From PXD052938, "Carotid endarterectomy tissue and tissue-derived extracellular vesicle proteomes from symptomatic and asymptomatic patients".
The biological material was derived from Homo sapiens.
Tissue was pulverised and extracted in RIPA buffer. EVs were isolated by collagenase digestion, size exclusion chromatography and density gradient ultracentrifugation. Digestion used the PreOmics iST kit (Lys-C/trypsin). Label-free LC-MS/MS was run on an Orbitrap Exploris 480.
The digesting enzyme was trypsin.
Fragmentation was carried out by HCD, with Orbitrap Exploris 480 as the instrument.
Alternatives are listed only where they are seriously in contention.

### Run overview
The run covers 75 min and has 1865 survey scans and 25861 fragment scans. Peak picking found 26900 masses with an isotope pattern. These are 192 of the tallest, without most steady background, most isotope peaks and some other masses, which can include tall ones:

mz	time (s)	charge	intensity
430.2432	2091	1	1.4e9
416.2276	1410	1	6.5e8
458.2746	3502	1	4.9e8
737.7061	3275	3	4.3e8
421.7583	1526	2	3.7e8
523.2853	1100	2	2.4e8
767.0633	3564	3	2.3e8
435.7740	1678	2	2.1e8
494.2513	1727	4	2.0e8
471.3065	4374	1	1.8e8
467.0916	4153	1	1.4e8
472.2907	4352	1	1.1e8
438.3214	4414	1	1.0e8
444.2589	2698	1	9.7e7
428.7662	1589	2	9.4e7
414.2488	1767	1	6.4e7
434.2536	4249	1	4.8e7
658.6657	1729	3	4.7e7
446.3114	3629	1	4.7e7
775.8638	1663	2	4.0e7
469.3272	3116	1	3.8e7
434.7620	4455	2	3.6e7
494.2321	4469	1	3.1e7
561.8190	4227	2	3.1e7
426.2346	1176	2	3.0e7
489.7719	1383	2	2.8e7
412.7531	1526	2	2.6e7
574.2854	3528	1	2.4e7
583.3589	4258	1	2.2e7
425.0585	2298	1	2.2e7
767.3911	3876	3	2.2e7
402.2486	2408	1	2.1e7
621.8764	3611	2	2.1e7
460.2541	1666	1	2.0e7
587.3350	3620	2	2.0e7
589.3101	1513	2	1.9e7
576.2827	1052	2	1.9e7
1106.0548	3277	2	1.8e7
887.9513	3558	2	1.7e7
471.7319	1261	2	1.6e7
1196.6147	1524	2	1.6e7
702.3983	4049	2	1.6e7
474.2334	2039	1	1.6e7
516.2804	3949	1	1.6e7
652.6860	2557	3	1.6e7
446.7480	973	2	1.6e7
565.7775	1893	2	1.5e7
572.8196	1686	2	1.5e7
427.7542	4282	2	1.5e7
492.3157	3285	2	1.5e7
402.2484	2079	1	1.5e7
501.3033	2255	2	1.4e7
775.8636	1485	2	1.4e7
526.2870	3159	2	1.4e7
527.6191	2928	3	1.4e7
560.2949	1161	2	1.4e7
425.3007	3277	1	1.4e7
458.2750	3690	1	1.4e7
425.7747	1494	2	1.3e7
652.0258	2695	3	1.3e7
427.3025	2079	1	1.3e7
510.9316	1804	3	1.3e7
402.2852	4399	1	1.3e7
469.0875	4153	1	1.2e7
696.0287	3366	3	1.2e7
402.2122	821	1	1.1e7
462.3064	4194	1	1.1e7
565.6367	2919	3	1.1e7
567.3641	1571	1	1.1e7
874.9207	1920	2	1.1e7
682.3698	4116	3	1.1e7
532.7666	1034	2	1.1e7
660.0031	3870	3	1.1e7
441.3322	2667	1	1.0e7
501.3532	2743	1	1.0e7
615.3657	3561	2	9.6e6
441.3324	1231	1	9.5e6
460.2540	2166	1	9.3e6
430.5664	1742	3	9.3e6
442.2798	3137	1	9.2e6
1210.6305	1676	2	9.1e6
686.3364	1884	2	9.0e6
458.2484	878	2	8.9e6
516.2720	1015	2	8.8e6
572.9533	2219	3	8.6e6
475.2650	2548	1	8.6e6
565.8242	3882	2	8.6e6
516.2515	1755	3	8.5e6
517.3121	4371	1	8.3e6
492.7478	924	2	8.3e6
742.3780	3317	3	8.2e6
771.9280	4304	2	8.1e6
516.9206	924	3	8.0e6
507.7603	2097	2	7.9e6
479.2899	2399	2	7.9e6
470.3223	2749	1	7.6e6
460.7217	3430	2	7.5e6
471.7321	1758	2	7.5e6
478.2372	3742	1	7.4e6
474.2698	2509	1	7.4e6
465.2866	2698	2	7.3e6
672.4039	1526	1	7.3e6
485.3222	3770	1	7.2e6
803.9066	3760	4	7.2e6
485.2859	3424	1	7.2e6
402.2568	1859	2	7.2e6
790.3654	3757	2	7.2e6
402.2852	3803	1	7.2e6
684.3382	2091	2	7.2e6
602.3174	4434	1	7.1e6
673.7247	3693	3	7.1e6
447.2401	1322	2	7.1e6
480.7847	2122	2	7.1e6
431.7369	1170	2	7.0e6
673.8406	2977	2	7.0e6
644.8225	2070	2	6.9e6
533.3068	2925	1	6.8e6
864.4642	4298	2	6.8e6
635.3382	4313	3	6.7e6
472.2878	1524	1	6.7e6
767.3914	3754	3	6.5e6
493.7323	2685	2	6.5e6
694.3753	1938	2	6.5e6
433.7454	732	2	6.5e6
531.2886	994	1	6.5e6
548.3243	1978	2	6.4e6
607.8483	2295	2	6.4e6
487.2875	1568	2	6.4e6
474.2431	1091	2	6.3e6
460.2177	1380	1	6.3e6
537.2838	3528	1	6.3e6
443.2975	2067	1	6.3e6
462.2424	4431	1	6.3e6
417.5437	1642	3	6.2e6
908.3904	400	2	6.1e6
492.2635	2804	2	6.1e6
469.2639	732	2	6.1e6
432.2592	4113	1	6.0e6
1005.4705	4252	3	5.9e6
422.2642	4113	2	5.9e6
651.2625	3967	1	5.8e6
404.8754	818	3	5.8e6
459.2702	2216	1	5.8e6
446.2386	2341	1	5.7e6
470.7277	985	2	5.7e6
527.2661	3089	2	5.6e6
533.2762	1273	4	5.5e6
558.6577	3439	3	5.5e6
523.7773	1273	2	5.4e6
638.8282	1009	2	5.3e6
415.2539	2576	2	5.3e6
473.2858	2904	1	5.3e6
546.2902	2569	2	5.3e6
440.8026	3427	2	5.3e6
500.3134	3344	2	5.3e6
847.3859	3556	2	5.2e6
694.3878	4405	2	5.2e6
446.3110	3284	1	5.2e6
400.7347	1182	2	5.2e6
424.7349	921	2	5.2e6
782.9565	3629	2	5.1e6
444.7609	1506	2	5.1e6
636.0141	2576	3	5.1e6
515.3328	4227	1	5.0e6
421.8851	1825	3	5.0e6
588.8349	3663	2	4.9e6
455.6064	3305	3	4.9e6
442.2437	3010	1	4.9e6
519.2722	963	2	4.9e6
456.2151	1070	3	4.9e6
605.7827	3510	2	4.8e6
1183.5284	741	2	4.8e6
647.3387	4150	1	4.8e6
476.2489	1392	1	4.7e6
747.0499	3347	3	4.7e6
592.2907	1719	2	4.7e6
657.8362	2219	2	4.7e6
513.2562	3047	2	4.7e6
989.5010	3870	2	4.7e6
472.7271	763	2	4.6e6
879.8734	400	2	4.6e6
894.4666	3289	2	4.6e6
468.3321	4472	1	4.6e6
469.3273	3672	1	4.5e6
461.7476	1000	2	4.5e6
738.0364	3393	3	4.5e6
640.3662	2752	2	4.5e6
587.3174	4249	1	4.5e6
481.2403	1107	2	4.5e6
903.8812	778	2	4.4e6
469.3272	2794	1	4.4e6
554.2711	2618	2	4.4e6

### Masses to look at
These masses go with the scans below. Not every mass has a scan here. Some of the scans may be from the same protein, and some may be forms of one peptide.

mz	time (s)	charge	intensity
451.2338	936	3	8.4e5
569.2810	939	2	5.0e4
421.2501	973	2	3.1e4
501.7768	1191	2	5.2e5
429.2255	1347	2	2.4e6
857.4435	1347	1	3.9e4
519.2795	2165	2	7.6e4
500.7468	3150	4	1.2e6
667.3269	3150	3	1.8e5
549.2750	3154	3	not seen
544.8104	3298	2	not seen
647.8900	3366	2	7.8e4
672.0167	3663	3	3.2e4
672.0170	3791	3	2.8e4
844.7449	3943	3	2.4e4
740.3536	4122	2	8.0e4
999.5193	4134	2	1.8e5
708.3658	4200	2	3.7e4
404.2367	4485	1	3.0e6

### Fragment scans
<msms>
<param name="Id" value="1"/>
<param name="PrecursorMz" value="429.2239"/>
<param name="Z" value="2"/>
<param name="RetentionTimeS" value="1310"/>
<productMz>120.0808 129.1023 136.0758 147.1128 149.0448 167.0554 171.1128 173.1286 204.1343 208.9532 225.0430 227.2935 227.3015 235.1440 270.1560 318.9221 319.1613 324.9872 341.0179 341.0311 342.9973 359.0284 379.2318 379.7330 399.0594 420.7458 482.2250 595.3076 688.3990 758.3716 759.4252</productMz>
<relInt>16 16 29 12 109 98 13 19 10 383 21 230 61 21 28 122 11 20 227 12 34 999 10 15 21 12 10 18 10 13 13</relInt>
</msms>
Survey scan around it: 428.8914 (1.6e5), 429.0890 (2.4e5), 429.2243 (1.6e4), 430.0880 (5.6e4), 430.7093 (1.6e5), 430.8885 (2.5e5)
Peak identities: 136.08: imm Y | 235.14: a2+ | 595.31: y5+ | 129.10: y1-H2O+ | 758.37: y6+ | 147.11: y1+ | 319.16: y3+ | 204.13: y2+ | 482.23: y4+
Top candidate: VYIYDGK (0.90)
Source protein: Integrin alpha-V (ITGAV, P06756)

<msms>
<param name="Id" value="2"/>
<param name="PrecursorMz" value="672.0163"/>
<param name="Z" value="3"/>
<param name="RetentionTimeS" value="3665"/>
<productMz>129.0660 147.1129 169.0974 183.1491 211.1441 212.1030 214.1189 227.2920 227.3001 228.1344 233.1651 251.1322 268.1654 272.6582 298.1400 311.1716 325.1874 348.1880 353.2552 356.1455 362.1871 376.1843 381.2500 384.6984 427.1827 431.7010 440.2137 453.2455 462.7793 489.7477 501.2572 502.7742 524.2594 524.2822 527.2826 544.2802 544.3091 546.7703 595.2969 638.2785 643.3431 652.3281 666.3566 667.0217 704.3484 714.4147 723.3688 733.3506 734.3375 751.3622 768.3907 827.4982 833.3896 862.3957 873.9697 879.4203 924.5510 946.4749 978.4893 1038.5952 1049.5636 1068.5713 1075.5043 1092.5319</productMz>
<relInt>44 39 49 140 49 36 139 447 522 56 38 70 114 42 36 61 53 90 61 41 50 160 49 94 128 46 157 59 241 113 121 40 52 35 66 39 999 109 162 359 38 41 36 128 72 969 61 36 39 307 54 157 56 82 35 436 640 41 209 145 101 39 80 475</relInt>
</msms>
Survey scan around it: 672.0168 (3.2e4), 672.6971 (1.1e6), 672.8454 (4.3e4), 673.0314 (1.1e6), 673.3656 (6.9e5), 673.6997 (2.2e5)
Peak identities: 501.26: y4-H2O+ | 704.35: y6+ | 723.37: b8-NH3+ | 833.39: y7+ | 946.47: y8+ | 1068.57: b11+ | 643.34: b7+
Top candidate: STGLNAVPSQILEGQW[+15.9949]AAR (0.35) or anything else (0.65)
Source protein: Integrin alpha-V (ITGAV, P06756), if the peptide is right

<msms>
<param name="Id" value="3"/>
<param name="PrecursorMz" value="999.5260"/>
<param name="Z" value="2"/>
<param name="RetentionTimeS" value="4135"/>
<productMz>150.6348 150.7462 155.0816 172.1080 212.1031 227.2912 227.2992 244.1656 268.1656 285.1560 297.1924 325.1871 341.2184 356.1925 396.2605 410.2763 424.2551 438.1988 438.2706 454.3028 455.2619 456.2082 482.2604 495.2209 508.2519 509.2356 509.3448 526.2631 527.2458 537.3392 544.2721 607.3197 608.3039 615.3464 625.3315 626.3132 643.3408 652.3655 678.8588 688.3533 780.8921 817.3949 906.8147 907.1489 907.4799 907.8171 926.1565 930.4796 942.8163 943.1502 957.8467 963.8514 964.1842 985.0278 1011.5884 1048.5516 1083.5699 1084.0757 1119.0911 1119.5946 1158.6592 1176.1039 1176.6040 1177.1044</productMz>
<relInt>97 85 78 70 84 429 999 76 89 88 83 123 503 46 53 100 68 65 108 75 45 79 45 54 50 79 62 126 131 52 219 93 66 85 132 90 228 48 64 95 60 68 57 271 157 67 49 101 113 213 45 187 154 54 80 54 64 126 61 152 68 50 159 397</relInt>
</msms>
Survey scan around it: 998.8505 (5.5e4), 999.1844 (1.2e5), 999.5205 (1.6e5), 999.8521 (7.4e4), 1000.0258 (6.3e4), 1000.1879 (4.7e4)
Peak identities: 643.34: b7+ | 544.27: b6+ | 625.33: b7-H2O+ | 527.25: b6-NH3+ | 526.26: b6-H2O+ | 930.48: y8+ | 688.35: y6+ | 626.31: b7-NH3+ | 615.35: a7+ | 456.21: b5-NH3+ | 817.39: y7+
Top candidate: STGLNAVPSQILEGQWAAR (0.90)
Source protein: Integrin alpha-V (ITGAV, P06756)

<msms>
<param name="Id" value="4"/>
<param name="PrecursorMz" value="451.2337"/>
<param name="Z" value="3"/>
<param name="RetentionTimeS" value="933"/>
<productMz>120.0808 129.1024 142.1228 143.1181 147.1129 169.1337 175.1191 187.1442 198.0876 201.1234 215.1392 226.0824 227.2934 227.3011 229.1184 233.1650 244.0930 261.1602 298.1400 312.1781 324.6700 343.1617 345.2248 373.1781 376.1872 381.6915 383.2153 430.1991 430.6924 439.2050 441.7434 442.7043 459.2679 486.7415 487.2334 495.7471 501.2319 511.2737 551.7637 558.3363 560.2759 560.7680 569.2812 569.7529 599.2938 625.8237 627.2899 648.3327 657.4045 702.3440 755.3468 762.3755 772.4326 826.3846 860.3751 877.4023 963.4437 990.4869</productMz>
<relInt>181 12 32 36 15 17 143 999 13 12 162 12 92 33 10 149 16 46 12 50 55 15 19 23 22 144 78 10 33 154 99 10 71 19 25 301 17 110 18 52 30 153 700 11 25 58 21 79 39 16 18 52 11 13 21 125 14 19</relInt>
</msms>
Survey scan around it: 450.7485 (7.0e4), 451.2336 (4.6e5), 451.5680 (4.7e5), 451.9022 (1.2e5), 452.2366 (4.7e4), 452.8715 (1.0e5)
Peak identities: 187.14: a2+ | 569.28: y9++ | 495.75: y8++ | 120.08: imm F | 215.14: b2+ | 439.21: y7++ | 560.77: y9-NH3++ | 233.17: internal-LF-CO | 381.69: y6++ | 175.12: y1+ | 877.40: y7+ | 511.27: y4+ | 648.33: y5+ | 383.22: y3+ | 625.82: y10++ | 324.67: y5++ | 762.38: y6+ | 312.18: y2+ | 261.16: internal-LF | 430.69: y7-NH3++ | 560.28: y9-H2O++ | 487.23: y8-NH3++ | 373.18: y6-NH3++ | 376.19: internal-FLD | 860.38: y7-NH3+ | 990.49: y8+ | 486.74: y8-H2O++ | 201.12: internal-LD-CO | 430.20: y7-H2O++ | 229.12: internal-LD
Top candidate: TLFLDNHQAHR (0.99)
Source protein: Integrin alpha-8 (ITGA8, P53708)
Likely also present: QDVVNAVR, charge 2, m/z 450.75; its peaks: 244.09: b2+ | 343.16: b3+ | 345.22: y3+ | 459.27: y4+ | 558.34: y5+ | 657.40: y6+ | 772.43: y7+

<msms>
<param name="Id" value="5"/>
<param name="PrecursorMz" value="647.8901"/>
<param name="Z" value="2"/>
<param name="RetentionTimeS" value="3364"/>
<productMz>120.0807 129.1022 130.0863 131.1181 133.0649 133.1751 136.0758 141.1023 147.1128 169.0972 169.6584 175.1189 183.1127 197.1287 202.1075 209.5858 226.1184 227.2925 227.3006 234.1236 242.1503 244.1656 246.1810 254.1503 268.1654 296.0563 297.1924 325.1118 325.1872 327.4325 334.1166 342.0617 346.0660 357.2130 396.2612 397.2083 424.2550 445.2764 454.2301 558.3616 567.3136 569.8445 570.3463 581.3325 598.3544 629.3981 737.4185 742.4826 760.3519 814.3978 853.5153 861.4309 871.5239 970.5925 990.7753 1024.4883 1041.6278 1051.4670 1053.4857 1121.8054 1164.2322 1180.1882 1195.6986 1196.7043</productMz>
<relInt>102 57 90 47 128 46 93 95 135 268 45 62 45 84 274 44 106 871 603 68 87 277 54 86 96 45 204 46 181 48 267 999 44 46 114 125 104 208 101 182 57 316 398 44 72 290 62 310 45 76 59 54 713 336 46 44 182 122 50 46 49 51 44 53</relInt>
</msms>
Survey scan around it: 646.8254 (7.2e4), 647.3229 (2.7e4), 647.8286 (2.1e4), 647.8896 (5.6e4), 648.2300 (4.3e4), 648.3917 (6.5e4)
Peak identities: 871.52: y8+ | 570.35: y11++ 13C | 970.59: y9+ | 569.84: y11++ | 742.48: y7+ | 629.40: y6+ | 445.28: y4+ | 297.19: a4+ | 1041.63: y10+ | 558.36: y5+ | 325.19: b4+ | 147.11: y1+ | 397.21: internal-PAVE | 396.26: a5+ | 226.12: internal-GPA | 424.26: b5+ | 268.17: internal-PAV | 130.09: y1-NH3+ | 254.15: b3+ | 598.35: y12++ | 737.42: b8+ | 853.52: y8-H2O+ | 129.10: a2+ | 246.18: y2+ | 1196.70: y12+ 13C | 357.21: y3-NH3+ | 581.33: internal-PAVELA | 1195.70: y12+
Top candidate: VGPAVELALAQVK (0.99)
Source protein: Atrial natriuretic peptide receptor 1 (NPR1, P16066)

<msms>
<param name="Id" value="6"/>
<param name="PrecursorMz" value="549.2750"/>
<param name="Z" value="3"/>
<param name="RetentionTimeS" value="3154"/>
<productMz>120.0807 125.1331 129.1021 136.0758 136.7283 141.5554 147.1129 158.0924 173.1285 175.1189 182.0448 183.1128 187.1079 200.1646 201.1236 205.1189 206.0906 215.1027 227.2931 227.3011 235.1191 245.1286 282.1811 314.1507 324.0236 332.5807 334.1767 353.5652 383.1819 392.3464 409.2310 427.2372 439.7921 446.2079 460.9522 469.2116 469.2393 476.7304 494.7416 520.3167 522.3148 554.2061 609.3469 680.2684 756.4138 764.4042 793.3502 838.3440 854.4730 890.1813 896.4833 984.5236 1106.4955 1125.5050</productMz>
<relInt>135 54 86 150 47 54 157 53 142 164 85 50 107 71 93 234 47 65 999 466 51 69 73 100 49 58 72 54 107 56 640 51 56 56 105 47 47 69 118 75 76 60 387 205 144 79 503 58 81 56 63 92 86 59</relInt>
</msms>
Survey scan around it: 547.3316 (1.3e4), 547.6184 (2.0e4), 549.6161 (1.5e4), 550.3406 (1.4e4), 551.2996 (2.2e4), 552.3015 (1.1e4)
Peak identities: 409.23: y3+ | 793.35: b6+ | 609.35: y5+ | 205.12: y3++ | 680.27: b5+ | 175.12: y1+ | 136.08: imm Y | 756.41: y6+ | 120.08: imm F | 1106.50: b9-H2O+ | 522.31: y4+ | 158.09: y1-NH3+ | 427.24: y7++
Top candidate: DTYHYLPFSLPHR (0.99)
Source protein: Clusterin (CLU, P10909)

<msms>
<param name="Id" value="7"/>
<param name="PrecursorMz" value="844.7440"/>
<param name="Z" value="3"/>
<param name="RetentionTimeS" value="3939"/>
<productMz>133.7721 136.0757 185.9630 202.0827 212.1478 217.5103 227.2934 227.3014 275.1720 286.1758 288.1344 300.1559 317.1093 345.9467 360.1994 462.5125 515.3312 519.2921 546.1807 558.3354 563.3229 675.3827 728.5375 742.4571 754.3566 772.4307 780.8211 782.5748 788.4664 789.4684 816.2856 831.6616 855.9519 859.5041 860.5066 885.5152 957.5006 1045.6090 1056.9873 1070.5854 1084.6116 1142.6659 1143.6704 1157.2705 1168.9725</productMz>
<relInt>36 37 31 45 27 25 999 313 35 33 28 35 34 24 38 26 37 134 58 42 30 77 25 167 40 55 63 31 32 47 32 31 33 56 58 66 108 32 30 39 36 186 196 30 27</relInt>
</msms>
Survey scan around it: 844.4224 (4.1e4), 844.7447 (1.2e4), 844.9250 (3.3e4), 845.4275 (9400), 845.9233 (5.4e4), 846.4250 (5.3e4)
Peak identities: 519.29: y5+ | 675.38: y7+ | 780.82: b14++ | 860.51: y9+ 13C | 859.50: y9+ | 754.36: b7+ | 1070.59: y11-NH3+ | 136.08: imm Y | 275.17: y3+ | 788.47: y8+
Top candidate: M[+15.9949]AHLGDLNQDGYNDIAIGVPFAGK (0.85) or anything else (0.15)
Source protein: Integrin alpha-8 (ITGA8, P53708)

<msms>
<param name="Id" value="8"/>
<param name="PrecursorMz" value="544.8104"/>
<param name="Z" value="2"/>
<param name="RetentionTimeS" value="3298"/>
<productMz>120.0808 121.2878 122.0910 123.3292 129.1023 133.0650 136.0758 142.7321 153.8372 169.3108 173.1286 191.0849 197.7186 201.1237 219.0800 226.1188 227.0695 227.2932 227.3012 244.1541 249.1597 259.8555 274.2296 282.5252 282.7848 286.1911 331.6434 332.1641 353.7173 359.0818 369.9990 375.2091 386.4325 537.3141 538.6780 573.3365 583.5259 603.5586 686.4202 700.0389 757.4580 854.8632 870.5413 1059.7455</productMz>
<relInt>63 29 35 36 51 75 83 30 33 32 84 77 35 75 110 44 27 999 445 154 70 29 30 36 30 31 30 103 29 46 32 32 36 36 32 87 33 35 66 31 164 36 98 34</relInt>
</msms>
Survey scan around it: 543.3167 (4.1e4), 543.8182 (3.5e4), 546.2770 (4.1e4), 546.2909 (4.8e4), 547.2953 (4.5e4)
Peak identities: 757.46: y7+ | 219.08: b2+ | 332.16: b3+ | 870.54: y8+ | 573.34: y5+ | 191.08: a2+ | 686.42: y6+
Top candidate: M[+15.9949]ALALLDAVR (0.90)
Source protein: Atrial natriuretic peptide receptor 1 (NPR1, P16066)

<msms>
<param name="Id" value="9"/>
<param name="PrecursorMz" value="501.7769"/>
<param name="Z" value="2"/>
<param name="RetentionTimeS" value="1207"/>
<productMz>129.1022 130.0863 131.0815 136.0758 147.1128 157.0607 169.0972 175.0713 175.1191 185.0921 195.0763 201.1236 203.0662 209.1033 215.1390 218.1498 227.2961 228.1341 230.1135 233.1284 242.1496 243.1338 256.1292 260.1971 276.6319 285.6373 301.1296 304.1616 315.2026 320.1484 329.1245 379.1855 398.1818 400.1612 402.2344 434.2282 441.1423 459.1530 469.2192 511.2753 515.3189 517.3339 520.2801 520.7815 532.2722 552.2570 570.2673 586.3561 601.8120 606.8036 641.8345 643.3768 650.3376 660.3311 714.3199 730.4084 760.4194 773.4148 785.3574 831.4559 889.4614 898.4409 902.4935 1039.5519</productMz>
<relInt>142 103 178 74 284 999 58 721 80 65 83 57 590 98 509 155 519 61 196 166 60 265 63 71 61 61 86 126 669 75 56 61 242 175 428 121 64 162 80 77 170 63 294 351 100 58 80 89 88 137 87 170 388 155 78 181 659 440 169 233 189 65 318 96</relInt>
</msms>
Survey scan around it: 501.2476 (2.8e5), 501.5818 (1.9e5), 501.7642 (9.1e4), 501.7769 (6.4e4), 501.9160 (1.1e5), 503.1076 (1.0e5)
Peak identities: 760.42: y8+ | 215.14: a2+ | 147.11: y1+ | 243.13: b2+ | 889.46: y9+ | 129.10: y1-H2O+ | 130.09: y1-NH3+ | 260.20: y2+ | 517.33: y5+
Top candidate: LEGGESAVLK (0.99)
Source protein: Integrin alpha-8 (ITGA8, P53708)
Likely also present: SDPYHATSGALSPAK, charge 3, m/z 501.25; its peaks: 203.07: b2+ | 218.15: y2+ | 315.20: y3+ | 402.23: y4+ | 515.32: y5+ | 586.36: y6+ | 643.38: y7+ | 730.41: y8+ | 831.46: y9+ | 902.49: y10+ | 1039.55: y11+

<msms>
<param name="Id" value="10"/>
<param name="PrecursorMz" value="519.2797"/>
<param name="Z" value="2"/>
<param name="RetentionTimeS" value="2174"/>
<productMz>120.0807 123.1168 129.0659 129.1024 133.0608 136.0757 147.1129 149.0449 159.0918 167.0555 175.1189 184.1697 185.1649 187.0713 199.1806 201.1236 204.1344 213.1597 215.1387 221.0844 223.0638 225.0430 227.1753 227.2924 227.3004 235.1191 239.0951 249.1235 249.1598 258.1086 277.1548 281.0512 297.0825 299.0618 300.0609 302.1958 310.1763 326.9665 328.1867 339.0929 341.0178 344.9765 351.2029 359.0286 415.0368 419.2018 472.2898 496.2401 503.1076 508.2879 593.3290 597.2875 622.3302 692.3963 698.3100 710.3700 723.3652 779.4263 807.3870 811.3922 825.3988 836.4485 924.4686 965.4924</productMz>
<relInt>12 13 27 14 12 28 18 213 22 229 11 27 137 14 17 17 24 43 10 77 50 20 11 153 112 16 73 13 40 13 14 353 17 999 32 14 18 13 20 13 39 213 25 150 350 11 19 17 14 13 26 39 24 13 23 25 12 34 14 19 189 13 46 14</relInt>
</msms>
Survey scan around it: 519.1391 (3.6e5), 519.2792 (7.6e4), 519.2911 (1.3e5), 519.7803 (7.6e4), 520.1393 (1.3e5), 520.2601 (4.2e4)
Peak identities: 825.40: y7+ | 185.16: a2+ | 924.47: y8+ | 213.16: b2+ | 597.29: y5+ | 136.08: imm Y | 710.37: y6+ | 328.19: b3+ | 147.11: y1+ | 310.18: y2+ | 496.24: y4+ | 129.10: y1-H2O+ | 807.39: y7-H2O+
Top candidate: LVDLTGEYK (0.90)
Source protein: Monocarboxylate transporter 2 (SLC16A7, O60669)

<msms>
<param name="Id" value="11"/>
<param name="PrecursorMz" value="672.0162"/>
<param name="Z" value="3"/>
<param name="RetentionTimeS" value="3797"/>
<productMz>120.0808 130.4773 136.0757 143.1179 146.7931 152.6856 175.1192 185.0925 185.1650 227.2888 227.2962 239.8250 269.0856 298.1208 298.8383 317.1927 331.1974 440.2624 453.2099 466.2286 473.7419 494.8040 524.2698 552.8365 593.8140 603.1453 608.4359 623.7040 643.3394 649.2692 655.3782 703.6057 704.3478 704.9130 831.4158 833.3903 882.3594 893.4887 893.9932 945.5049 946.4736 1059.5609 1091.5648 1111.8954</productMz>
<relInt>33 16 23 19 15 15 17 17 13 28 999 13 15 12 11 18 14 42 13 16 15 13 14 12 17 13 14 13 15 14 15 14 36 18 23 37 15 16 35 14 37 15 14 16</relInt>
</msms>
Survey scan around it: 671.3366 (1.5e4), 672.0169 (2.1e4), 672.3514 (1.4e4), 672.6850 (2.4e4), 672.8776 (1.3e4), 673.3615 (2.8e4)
Peak identities: 833.39: y7+ | 946.47: y8+ | 704.35: y6+ | 317.19: y3+ | 175.12: y1+ | 473.74: y8++ | 1059.56: y9+ | 643.34: b7+
Top candidate: STGLNAVPSQILEGQW[+15.9949]AAR (0.40) or anything else (0.60)
Source protein: Integrin alpha-V (ITGAV, P06756), if the peptide is right

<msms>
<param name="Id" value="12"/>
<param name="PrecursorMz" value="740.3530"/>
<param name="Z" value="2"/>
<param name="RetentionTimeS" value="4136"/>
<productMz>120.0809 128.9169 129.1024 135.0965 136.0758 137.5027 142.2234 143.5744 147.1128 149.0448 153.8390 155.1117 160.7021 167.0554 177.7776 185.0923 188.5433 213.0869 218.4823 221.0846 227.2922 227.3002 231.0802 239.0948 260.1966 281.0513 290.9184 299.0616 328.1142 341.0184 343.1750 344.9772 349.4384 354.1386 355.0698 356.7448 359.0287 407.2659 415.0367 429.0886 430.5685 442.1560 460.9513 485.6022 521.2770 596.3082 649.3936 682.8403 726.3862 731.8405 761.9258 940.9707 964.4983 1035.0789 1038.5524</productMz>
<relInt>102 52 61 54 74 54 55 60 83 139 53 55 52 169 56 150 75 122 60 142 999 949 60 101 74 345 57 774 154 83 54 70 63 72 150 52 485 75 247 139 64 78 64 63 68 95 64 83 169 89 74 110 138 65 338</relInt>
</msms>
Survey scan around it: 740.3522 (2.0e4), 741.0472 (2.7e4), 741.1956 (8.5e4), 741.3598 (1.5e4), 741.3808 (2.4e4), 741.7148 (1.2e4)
Peak identities: 1038.55: y8+ | 328.11: b3+ | 185.09: a2+ | 213.09: b2+ | 120.08: imm F | 731.84: precursor-NH3++ | 147.11: y1+ | 682.84: y11++ | 442.16: b4+ | 407.27: y3+ | 260.20: y2+ | 136.08: imm Y | 649.39: y5+ | 129.10: y1-H2O+
Top candidate: DPDNPEYLEFLK (0.99)
Source protein: Atrial natriuretic peptide receptor 1 (NPR1, P16066)

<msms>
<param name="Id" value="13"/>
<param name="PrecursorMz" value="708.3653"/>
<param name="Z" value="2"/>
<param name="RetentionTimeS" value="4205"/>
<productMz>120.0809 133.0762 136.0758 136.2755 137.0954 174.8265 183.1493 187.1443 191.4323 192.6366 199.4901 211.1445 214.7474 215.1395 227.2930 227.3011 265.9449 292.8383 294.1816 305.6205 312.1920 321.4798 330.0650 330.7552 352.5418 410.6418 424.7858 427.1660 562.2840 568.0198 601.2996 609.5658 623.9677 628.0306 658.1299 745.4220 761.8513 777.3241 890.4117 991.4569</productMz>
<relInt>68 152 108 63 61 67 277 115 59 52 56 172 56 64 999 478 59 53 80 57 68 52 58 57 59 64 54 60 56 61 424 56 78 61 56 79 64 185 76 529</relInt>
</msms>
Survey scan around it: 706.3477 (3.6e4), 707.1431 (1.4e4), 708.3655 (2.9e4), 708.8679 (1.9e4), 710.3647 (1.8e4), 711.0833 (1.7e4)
Peak identities: 991.46: y7+ | 601.30: y9++ | 777.32: y5+ | 187.14: a2+ | 136.08: imm Y | 294.18: b3-H2O+ | 890.41: y6+ | 120.08: imm F | 312.19: b3+ | 215.14: b2+
Top candidate: LTPITIFM[+31.9898]EYR (0.85) or anything else (0.15)
Source protein: Integrin alpha-V (ITGAV, P06756)

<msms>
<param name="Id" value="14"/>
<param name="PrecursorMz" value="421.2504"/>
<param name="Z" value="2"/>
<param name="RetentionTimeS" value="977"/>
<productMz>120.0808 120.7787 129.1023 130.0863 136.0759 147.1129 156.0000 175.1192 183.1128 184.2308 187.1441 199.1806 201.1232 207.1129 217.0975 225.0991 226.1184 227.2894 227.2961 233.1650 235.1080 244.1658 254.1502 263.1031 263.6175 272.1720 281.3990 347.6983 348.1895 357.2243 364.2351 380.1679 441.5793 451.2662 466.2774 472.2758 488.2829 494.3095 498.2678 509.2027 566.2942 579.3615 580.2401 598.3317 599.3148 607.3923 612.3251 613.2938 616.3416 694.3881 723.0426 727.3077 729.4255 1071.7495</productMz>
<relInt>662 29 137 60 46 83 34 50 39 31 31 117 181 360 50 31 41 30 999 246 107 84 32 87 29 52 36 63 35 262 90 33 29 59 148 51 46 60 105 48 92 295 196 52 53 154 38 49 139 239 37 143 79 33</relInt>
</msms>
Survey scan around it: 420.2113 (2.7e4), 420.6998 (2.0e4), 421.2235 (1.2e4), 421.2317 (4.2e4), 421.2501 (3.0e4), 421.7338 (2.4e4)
Peak identities: -
Top candidate: unknown

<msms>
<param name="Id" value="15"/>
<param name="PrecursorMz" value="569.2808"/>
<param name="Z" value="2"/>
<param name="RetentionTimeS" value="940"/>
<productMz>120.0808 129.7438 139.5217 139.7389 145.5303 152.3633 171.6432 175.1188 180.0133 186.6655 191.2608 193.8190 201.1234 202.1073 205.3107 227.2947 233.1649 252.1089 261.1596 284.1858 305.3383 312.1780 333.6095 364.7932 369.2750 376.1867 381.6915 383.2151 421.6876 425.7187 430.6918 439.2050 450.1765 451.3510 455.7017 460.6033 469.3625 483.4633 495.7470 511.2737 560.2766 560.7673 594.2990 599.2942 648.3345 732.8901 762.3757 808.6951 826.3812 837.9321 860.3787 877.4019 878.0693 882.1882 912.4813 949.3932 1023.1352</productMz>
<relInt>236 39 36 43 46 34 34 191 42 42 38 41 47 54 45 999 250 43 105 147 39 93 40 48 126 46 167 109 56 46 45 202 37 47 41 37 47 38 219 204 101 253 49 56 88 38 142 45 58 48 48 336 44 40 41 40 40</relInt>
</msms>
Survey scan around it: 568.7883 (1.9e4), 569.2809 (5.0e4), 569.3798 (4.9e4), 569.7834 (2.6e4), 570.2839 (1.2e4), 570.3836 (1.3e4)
Compared with scan 4, this peptide measures about 214.13 Da lighter. Shared peaks include scan 4's y3+, y4+, y5+, y6+, y6++, y7+, y7++ and y8++.
Peak identities: 877.40: y7+ | 560.77: precursor-NH3++ | 233.16: a2+ | 120.08: imm F | 495.75: y8++ | 511.27: y4+ | 439.21: y7++ | 175.12: y1+ | 381.69: y6++ | 762.38: y6+ | 383.22: y3+ | 261.16: b2+ | 560.28: precursor-H2O++ | 312.18: y2+ | 648.33: y5+ | 826.38: b7+ | 860.38: y7-NH3+ | 376.19: b3+ | 430.69: y7-NH3++ | 252.11: internal-NH
Top candidate: FLDNHQAHR (0.99)
Source protein: Integrin alpha-8 (ITGA8, P53708)

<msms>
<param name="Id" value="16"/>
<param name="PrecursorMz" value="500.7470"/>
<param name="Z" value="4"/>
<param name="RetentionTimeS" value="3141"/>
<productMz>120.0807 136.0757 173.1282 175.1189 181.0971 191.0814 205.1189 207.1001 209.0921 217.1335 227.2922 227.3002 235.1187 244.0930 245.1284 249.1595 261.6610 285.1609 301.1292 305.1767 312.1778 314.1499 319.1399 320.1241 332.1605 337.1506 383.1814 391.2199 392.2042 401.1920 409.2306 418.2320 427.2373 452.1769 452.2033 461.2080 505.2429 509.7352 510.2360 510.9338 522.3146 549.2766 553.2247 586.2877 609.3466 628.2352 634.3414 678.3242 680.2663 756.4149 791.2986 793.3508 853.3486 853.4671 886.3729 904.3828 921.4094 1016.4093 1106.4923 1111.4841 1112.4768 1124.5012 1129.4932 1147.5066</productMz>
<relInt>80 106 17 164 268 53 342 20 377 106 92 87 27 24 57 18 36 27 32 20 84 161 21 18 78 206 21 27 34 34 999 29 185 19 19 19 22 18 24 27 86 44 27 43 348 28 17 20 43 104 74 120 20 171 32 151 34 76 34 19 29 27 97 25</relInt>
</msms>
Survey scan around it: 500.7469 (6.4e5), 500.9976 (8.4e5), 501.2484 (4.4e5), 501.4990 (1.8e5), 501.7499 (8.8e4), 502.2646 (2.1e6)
Relative to scan 6, the neutral mass is about 354.16 Da heavier. Recurring here: that scan's y1+, y3+, y3++, y4+, y5+, y6+ and y7++. Moved by the same mass: that scan's b6+ to 1147.51 (b9+ here).
Peak identities: 409.23: y3+ | 209.09: b2-H2O+ | 609.35: y5+ | 205.12: y3++ | 337.15: b3-H2O+ | 427.24: y7++ | 853.47: y7+ | 175.12: y1+ | 314.15: internal-PFS-H2O | 136.08: imm Y | 217.13: internal-PF-CO | 756.41: y6+ | 1129.49: b9-H2O+ | 522.31: y4+ | 312.18: y2+ | 120.08: imm F | 332.16: internal-PFS | 1016.41: b8-H2O+ | 245.13: internal-PF | 549.28: y13+++ | 261.66: y4++ | 392.20: y3-NH3+ | 301.13: internal-YH | 418.23: y7-H2O++ | 510.93: y12+++ | 391.22: y3-H2O+ | 235.12: internal-PH | 285.16: y7+++ | 553.22: b5-H2O+ | 1147.51: b9+ | 244.09: internal-QD | 305.18: y5++ | 853.35: b7-H2O+ | 452.18: b4-H2O+
Top candidate: EPQDTYHYLPFSLPHR (0.99)
Source protein: Clusterin (CLU, P10909)

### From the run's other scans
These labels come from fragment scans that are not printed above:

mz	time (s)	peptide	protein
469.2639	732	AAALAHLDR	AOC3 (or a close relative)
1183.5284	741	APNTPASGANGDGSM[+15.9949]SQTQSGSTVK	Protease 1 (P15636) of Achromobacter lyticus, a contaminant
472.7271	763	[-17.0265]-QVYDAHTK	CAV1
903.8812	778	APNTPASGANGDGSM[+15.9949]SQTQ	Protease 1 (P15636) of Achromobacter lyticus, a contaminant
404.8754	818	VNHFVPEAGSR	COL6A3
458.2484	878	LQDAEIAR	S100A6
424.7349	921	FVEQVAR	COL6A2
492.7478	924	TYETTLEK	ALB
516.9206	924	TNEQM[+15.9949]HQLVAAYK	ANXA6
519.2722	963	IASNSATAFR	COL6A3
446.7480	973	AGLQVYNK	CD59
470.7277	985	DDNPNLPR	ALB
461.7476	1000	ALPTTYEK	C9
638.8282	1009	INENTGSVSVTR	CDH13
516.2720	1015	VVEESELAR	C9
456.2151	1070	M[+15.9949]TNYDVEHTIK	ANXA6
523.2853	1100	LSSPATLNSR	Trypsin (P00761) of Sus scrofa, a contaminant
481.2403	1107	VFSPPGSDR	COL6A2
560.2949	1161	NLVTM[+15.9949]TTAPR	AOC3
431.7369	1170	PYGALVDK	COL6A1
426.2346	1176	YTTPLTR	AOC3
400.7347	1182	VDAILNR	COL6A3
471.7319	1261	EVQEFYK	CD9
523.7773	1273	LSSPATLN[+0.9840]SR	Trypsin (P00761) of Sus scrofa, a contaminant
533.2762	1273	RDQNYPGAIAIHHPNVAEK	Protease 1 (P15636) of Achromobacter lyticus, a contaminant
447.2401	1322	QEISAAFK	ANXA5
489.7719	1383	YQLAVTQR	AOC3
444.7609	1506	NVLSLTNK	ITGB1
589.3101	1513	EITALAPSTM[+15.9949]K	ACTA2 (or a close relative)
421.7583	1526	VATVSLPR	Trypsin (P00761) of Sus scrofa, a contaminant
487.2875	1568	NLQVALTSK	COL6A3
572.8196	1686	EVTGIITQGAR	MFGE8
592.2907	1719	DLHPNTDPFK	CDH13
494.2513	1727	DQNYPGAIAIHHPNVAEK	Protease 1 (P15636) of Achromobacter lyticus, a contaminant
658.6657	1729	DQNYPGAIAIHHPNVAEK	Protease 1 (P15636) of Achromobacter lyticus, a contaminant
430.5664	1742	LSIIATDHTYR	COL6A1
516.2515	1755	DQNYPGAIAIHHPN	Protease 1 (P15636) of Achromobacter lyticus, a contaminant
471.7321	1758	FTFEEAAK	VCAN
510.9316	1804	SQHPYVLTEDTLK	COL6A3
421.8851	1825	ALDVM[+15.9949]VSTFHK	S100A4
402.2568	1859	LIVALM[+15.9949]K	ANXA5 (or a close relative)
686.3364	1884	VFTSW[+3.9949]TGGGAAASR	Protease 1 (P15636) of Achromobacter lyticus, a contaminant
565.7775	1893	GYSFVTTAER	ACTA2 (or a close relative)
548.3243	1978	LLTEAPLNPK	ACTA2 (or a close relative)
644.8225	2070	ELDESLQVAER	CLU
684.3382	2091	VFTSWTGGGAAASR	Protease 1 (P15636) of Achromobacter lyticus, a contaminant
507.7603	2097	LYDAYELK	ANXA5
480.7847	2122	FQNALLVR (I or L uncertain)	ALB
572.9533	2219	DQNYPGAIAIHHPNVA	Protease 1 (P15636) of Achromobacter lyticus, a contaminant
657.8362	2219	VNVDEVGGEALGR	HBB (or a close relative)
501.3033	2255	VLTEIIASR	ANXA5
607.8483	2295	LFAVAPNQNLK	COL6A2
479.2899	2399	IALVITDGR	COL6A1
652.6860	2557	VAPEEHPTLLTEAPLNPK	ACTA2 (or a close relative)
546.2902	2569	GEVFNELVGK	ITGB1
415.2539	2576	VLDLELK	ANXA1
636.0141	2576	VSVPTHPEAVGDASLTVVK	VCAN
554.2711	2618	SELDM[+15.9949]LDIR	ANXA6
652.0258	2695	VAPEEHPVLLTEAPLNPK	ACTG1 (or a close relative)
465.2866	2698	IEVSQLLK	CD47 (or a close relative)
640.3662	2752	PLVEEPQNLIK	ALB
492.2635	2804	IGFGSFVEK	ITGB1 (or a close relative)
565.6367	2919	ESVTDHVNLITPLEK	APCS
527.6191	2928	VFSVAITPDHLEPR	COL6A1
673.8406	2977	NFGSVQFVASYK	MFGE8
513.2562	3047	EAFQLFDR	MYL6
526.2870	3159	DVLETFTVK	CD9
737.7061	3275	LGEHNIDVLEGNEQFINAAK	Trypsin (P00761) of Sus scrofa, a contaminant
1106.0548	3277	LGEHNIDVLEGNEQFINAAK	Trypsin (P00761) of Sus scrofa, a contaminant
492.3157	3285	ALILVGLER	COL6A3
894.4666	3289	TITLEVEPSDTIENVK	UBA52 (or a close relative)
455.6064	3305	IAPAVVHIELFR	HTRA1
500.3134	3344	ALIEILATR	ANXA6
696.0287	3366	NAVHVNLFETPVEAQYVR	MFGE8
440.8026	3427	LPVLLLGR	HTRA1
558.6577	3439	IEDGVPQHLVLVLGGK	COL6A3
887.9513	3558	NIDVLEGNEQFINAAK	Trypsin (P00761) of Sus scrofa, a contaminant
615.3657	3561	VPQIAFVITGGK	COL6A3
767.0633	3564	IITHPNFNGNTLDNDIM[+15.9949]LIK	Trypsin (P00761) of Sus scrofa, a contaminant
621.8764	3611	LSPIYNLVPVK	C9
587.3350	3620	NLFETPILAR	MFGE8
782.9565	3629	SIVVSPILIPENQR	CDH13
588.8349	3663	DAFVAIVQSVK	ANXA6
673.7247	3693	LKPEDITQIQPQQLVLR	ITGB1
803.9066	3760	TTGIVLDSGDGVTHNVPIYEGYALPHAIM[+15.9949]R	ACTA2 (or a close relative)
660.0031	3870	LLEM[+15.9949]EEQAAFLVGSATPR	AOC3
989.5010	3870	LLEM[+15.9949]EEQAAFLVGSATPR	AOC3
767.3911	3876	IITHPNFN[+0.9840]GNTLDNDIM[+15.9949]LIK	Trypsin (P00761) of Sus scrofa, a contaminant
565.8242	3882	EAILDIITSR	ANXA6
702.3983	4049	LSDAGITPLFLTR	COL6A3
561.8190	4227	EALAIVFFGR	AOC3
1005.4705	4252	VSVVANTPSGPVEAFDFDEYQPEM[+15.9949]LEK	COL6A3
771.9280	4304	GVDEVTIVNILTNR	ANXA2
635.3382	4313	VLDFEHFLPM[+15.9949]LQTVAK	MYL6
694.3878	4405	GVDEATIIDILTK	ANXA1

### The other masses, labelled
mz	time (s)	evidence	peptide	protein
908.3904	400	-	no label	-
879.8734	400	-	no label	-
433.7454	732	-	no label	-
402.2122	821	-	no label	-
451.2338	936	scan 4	TLFLDNHQAHR	ITGA8
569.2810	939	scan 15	FLDNHQAHR	ITGA8
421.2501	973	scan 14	no label	-
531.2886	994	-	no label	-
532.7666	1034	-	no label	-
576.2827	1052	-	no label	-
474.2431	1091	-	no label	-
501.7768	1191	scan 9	LEGGESAVLK	ITGA8
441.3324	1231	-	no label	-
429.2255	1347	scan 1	VYIYDGK	ITGAV
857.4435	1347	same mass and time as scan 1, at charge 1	VYIYDGK	ITGAV
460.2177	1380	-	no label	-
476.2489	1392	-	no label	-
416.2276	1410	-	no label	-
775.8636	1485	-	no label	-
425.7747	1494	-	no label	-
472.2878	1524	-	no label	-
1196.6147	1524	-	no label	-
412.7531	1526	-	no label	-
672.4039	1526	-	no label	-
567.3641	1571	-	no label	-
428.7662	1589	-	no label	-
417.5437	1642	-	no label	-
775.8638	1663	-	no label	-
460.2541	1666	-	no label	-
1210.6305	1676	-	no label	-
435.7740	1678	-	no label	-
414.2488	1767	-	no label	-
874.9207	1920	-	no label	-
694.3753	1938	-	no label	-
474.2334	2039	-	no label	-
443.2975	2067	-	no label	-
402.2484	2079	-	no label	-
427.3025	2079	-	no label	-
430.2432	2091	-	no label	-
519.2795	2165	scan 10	LVDLTGEYK	SLC16A7
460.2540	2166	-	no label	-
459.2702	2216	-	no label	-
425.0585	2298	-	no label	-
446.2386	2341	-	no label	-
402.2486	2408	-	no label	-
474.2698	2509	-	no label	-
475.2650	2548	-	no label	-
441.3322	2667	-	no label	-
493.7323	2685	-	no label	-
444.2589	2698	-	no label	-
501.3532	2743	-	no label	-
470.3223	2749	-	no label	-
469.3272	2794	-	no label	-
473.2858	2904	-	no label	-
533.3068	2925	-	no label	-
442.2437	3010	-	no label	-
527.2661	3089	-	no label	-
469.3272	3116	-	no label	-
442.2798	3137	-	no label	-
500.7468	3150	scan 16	EPQDTYHYLPFSLPHR	CLU
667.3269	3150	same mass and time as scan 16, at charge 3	EPQDTYHYLPFSLPHR	CLU
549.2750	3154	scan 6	DTYHYLPFSLPHR	CLU
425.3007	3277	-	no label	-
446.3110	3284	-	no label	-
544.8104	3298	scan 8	M[+15.9949]ALALLDAVR	NPR1
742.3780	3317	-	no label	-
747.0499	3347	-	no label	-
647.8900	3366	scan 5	VGPAVELALAQVK	NPR1
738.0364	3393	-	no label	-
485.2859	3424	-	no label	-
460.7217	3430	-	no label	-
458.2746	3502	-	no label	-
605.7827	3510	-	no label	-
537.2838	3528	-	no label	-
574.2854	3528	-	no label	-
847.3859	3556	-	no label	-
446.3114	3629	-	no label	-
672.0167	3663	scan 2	STGLNAVPSQILEGQW[+15.9949]AAR (only a guess)	ITGAV, if the peptide is right
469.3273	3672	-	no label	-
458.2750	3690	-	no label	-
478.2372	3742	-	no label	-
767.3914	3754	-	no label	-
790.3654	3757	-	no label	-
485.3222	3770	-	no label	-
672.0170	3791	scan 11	STGLNAVPSQILEGQW[+15.9949]AAR (only a guess)	ITGAV, if the peptide is right
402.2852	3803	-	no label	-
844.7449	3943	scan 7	M[+15.9949]AHLGDLNQDGYNDIAIGVPFAGK	ITGA8
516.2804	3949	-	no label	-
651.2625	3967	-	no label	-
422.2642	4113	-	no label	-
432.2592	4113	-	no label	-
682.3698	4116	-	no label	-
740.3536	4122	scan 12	DPDNPEYLEFLK	NPR1
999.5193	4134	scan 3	STGLNAVPSQILEGQWAAR	ITGAV
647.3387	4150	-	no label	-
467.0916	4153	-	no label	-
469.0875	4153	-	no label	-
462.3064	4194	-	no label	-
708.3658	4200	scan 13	LTPITIFM[+31.9898]EYR	ITGAV
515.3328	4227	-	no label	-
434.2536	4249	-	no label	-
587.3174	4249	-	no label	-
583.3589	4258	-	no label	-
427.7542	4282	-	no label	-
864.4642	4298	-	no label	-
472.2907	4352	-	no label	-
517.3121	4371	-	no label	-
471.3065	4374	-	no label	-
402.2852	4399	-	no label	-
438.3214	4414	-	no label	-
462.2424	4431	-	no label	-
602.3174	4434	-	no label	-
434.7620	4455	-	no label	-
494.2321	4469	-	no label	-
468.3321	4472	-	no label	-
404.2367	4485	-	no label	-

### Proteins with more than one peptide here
- Scans 1, 3 and 13: 3 peptides of Integrin alpha-V (ITGAV, P06756). These scans cover residues 283-289, 410-428 and 582-592 of its 1048 residues. Scans 2 and 11 may belong here too.
- Scans 4, 7, 9 and 15: 4 peptides of Integrin alpha-8 (ITGA8, P53708). These scans cover residues 390-413, 556-566 and 939-948 of its 1063 residues.
- Scans 5, 8 and 12: 3 peptides of Atrial natriuretic peptide receptor 1 (NPR1, P16066). These scans cover residues 55-67, 316-327 and 948-957 of its 1061 residues.
- Scans 6 and 16: 2 peptides of Clusterin (CLU, P10909). These scans cover residues 199-214 of its 449 residues.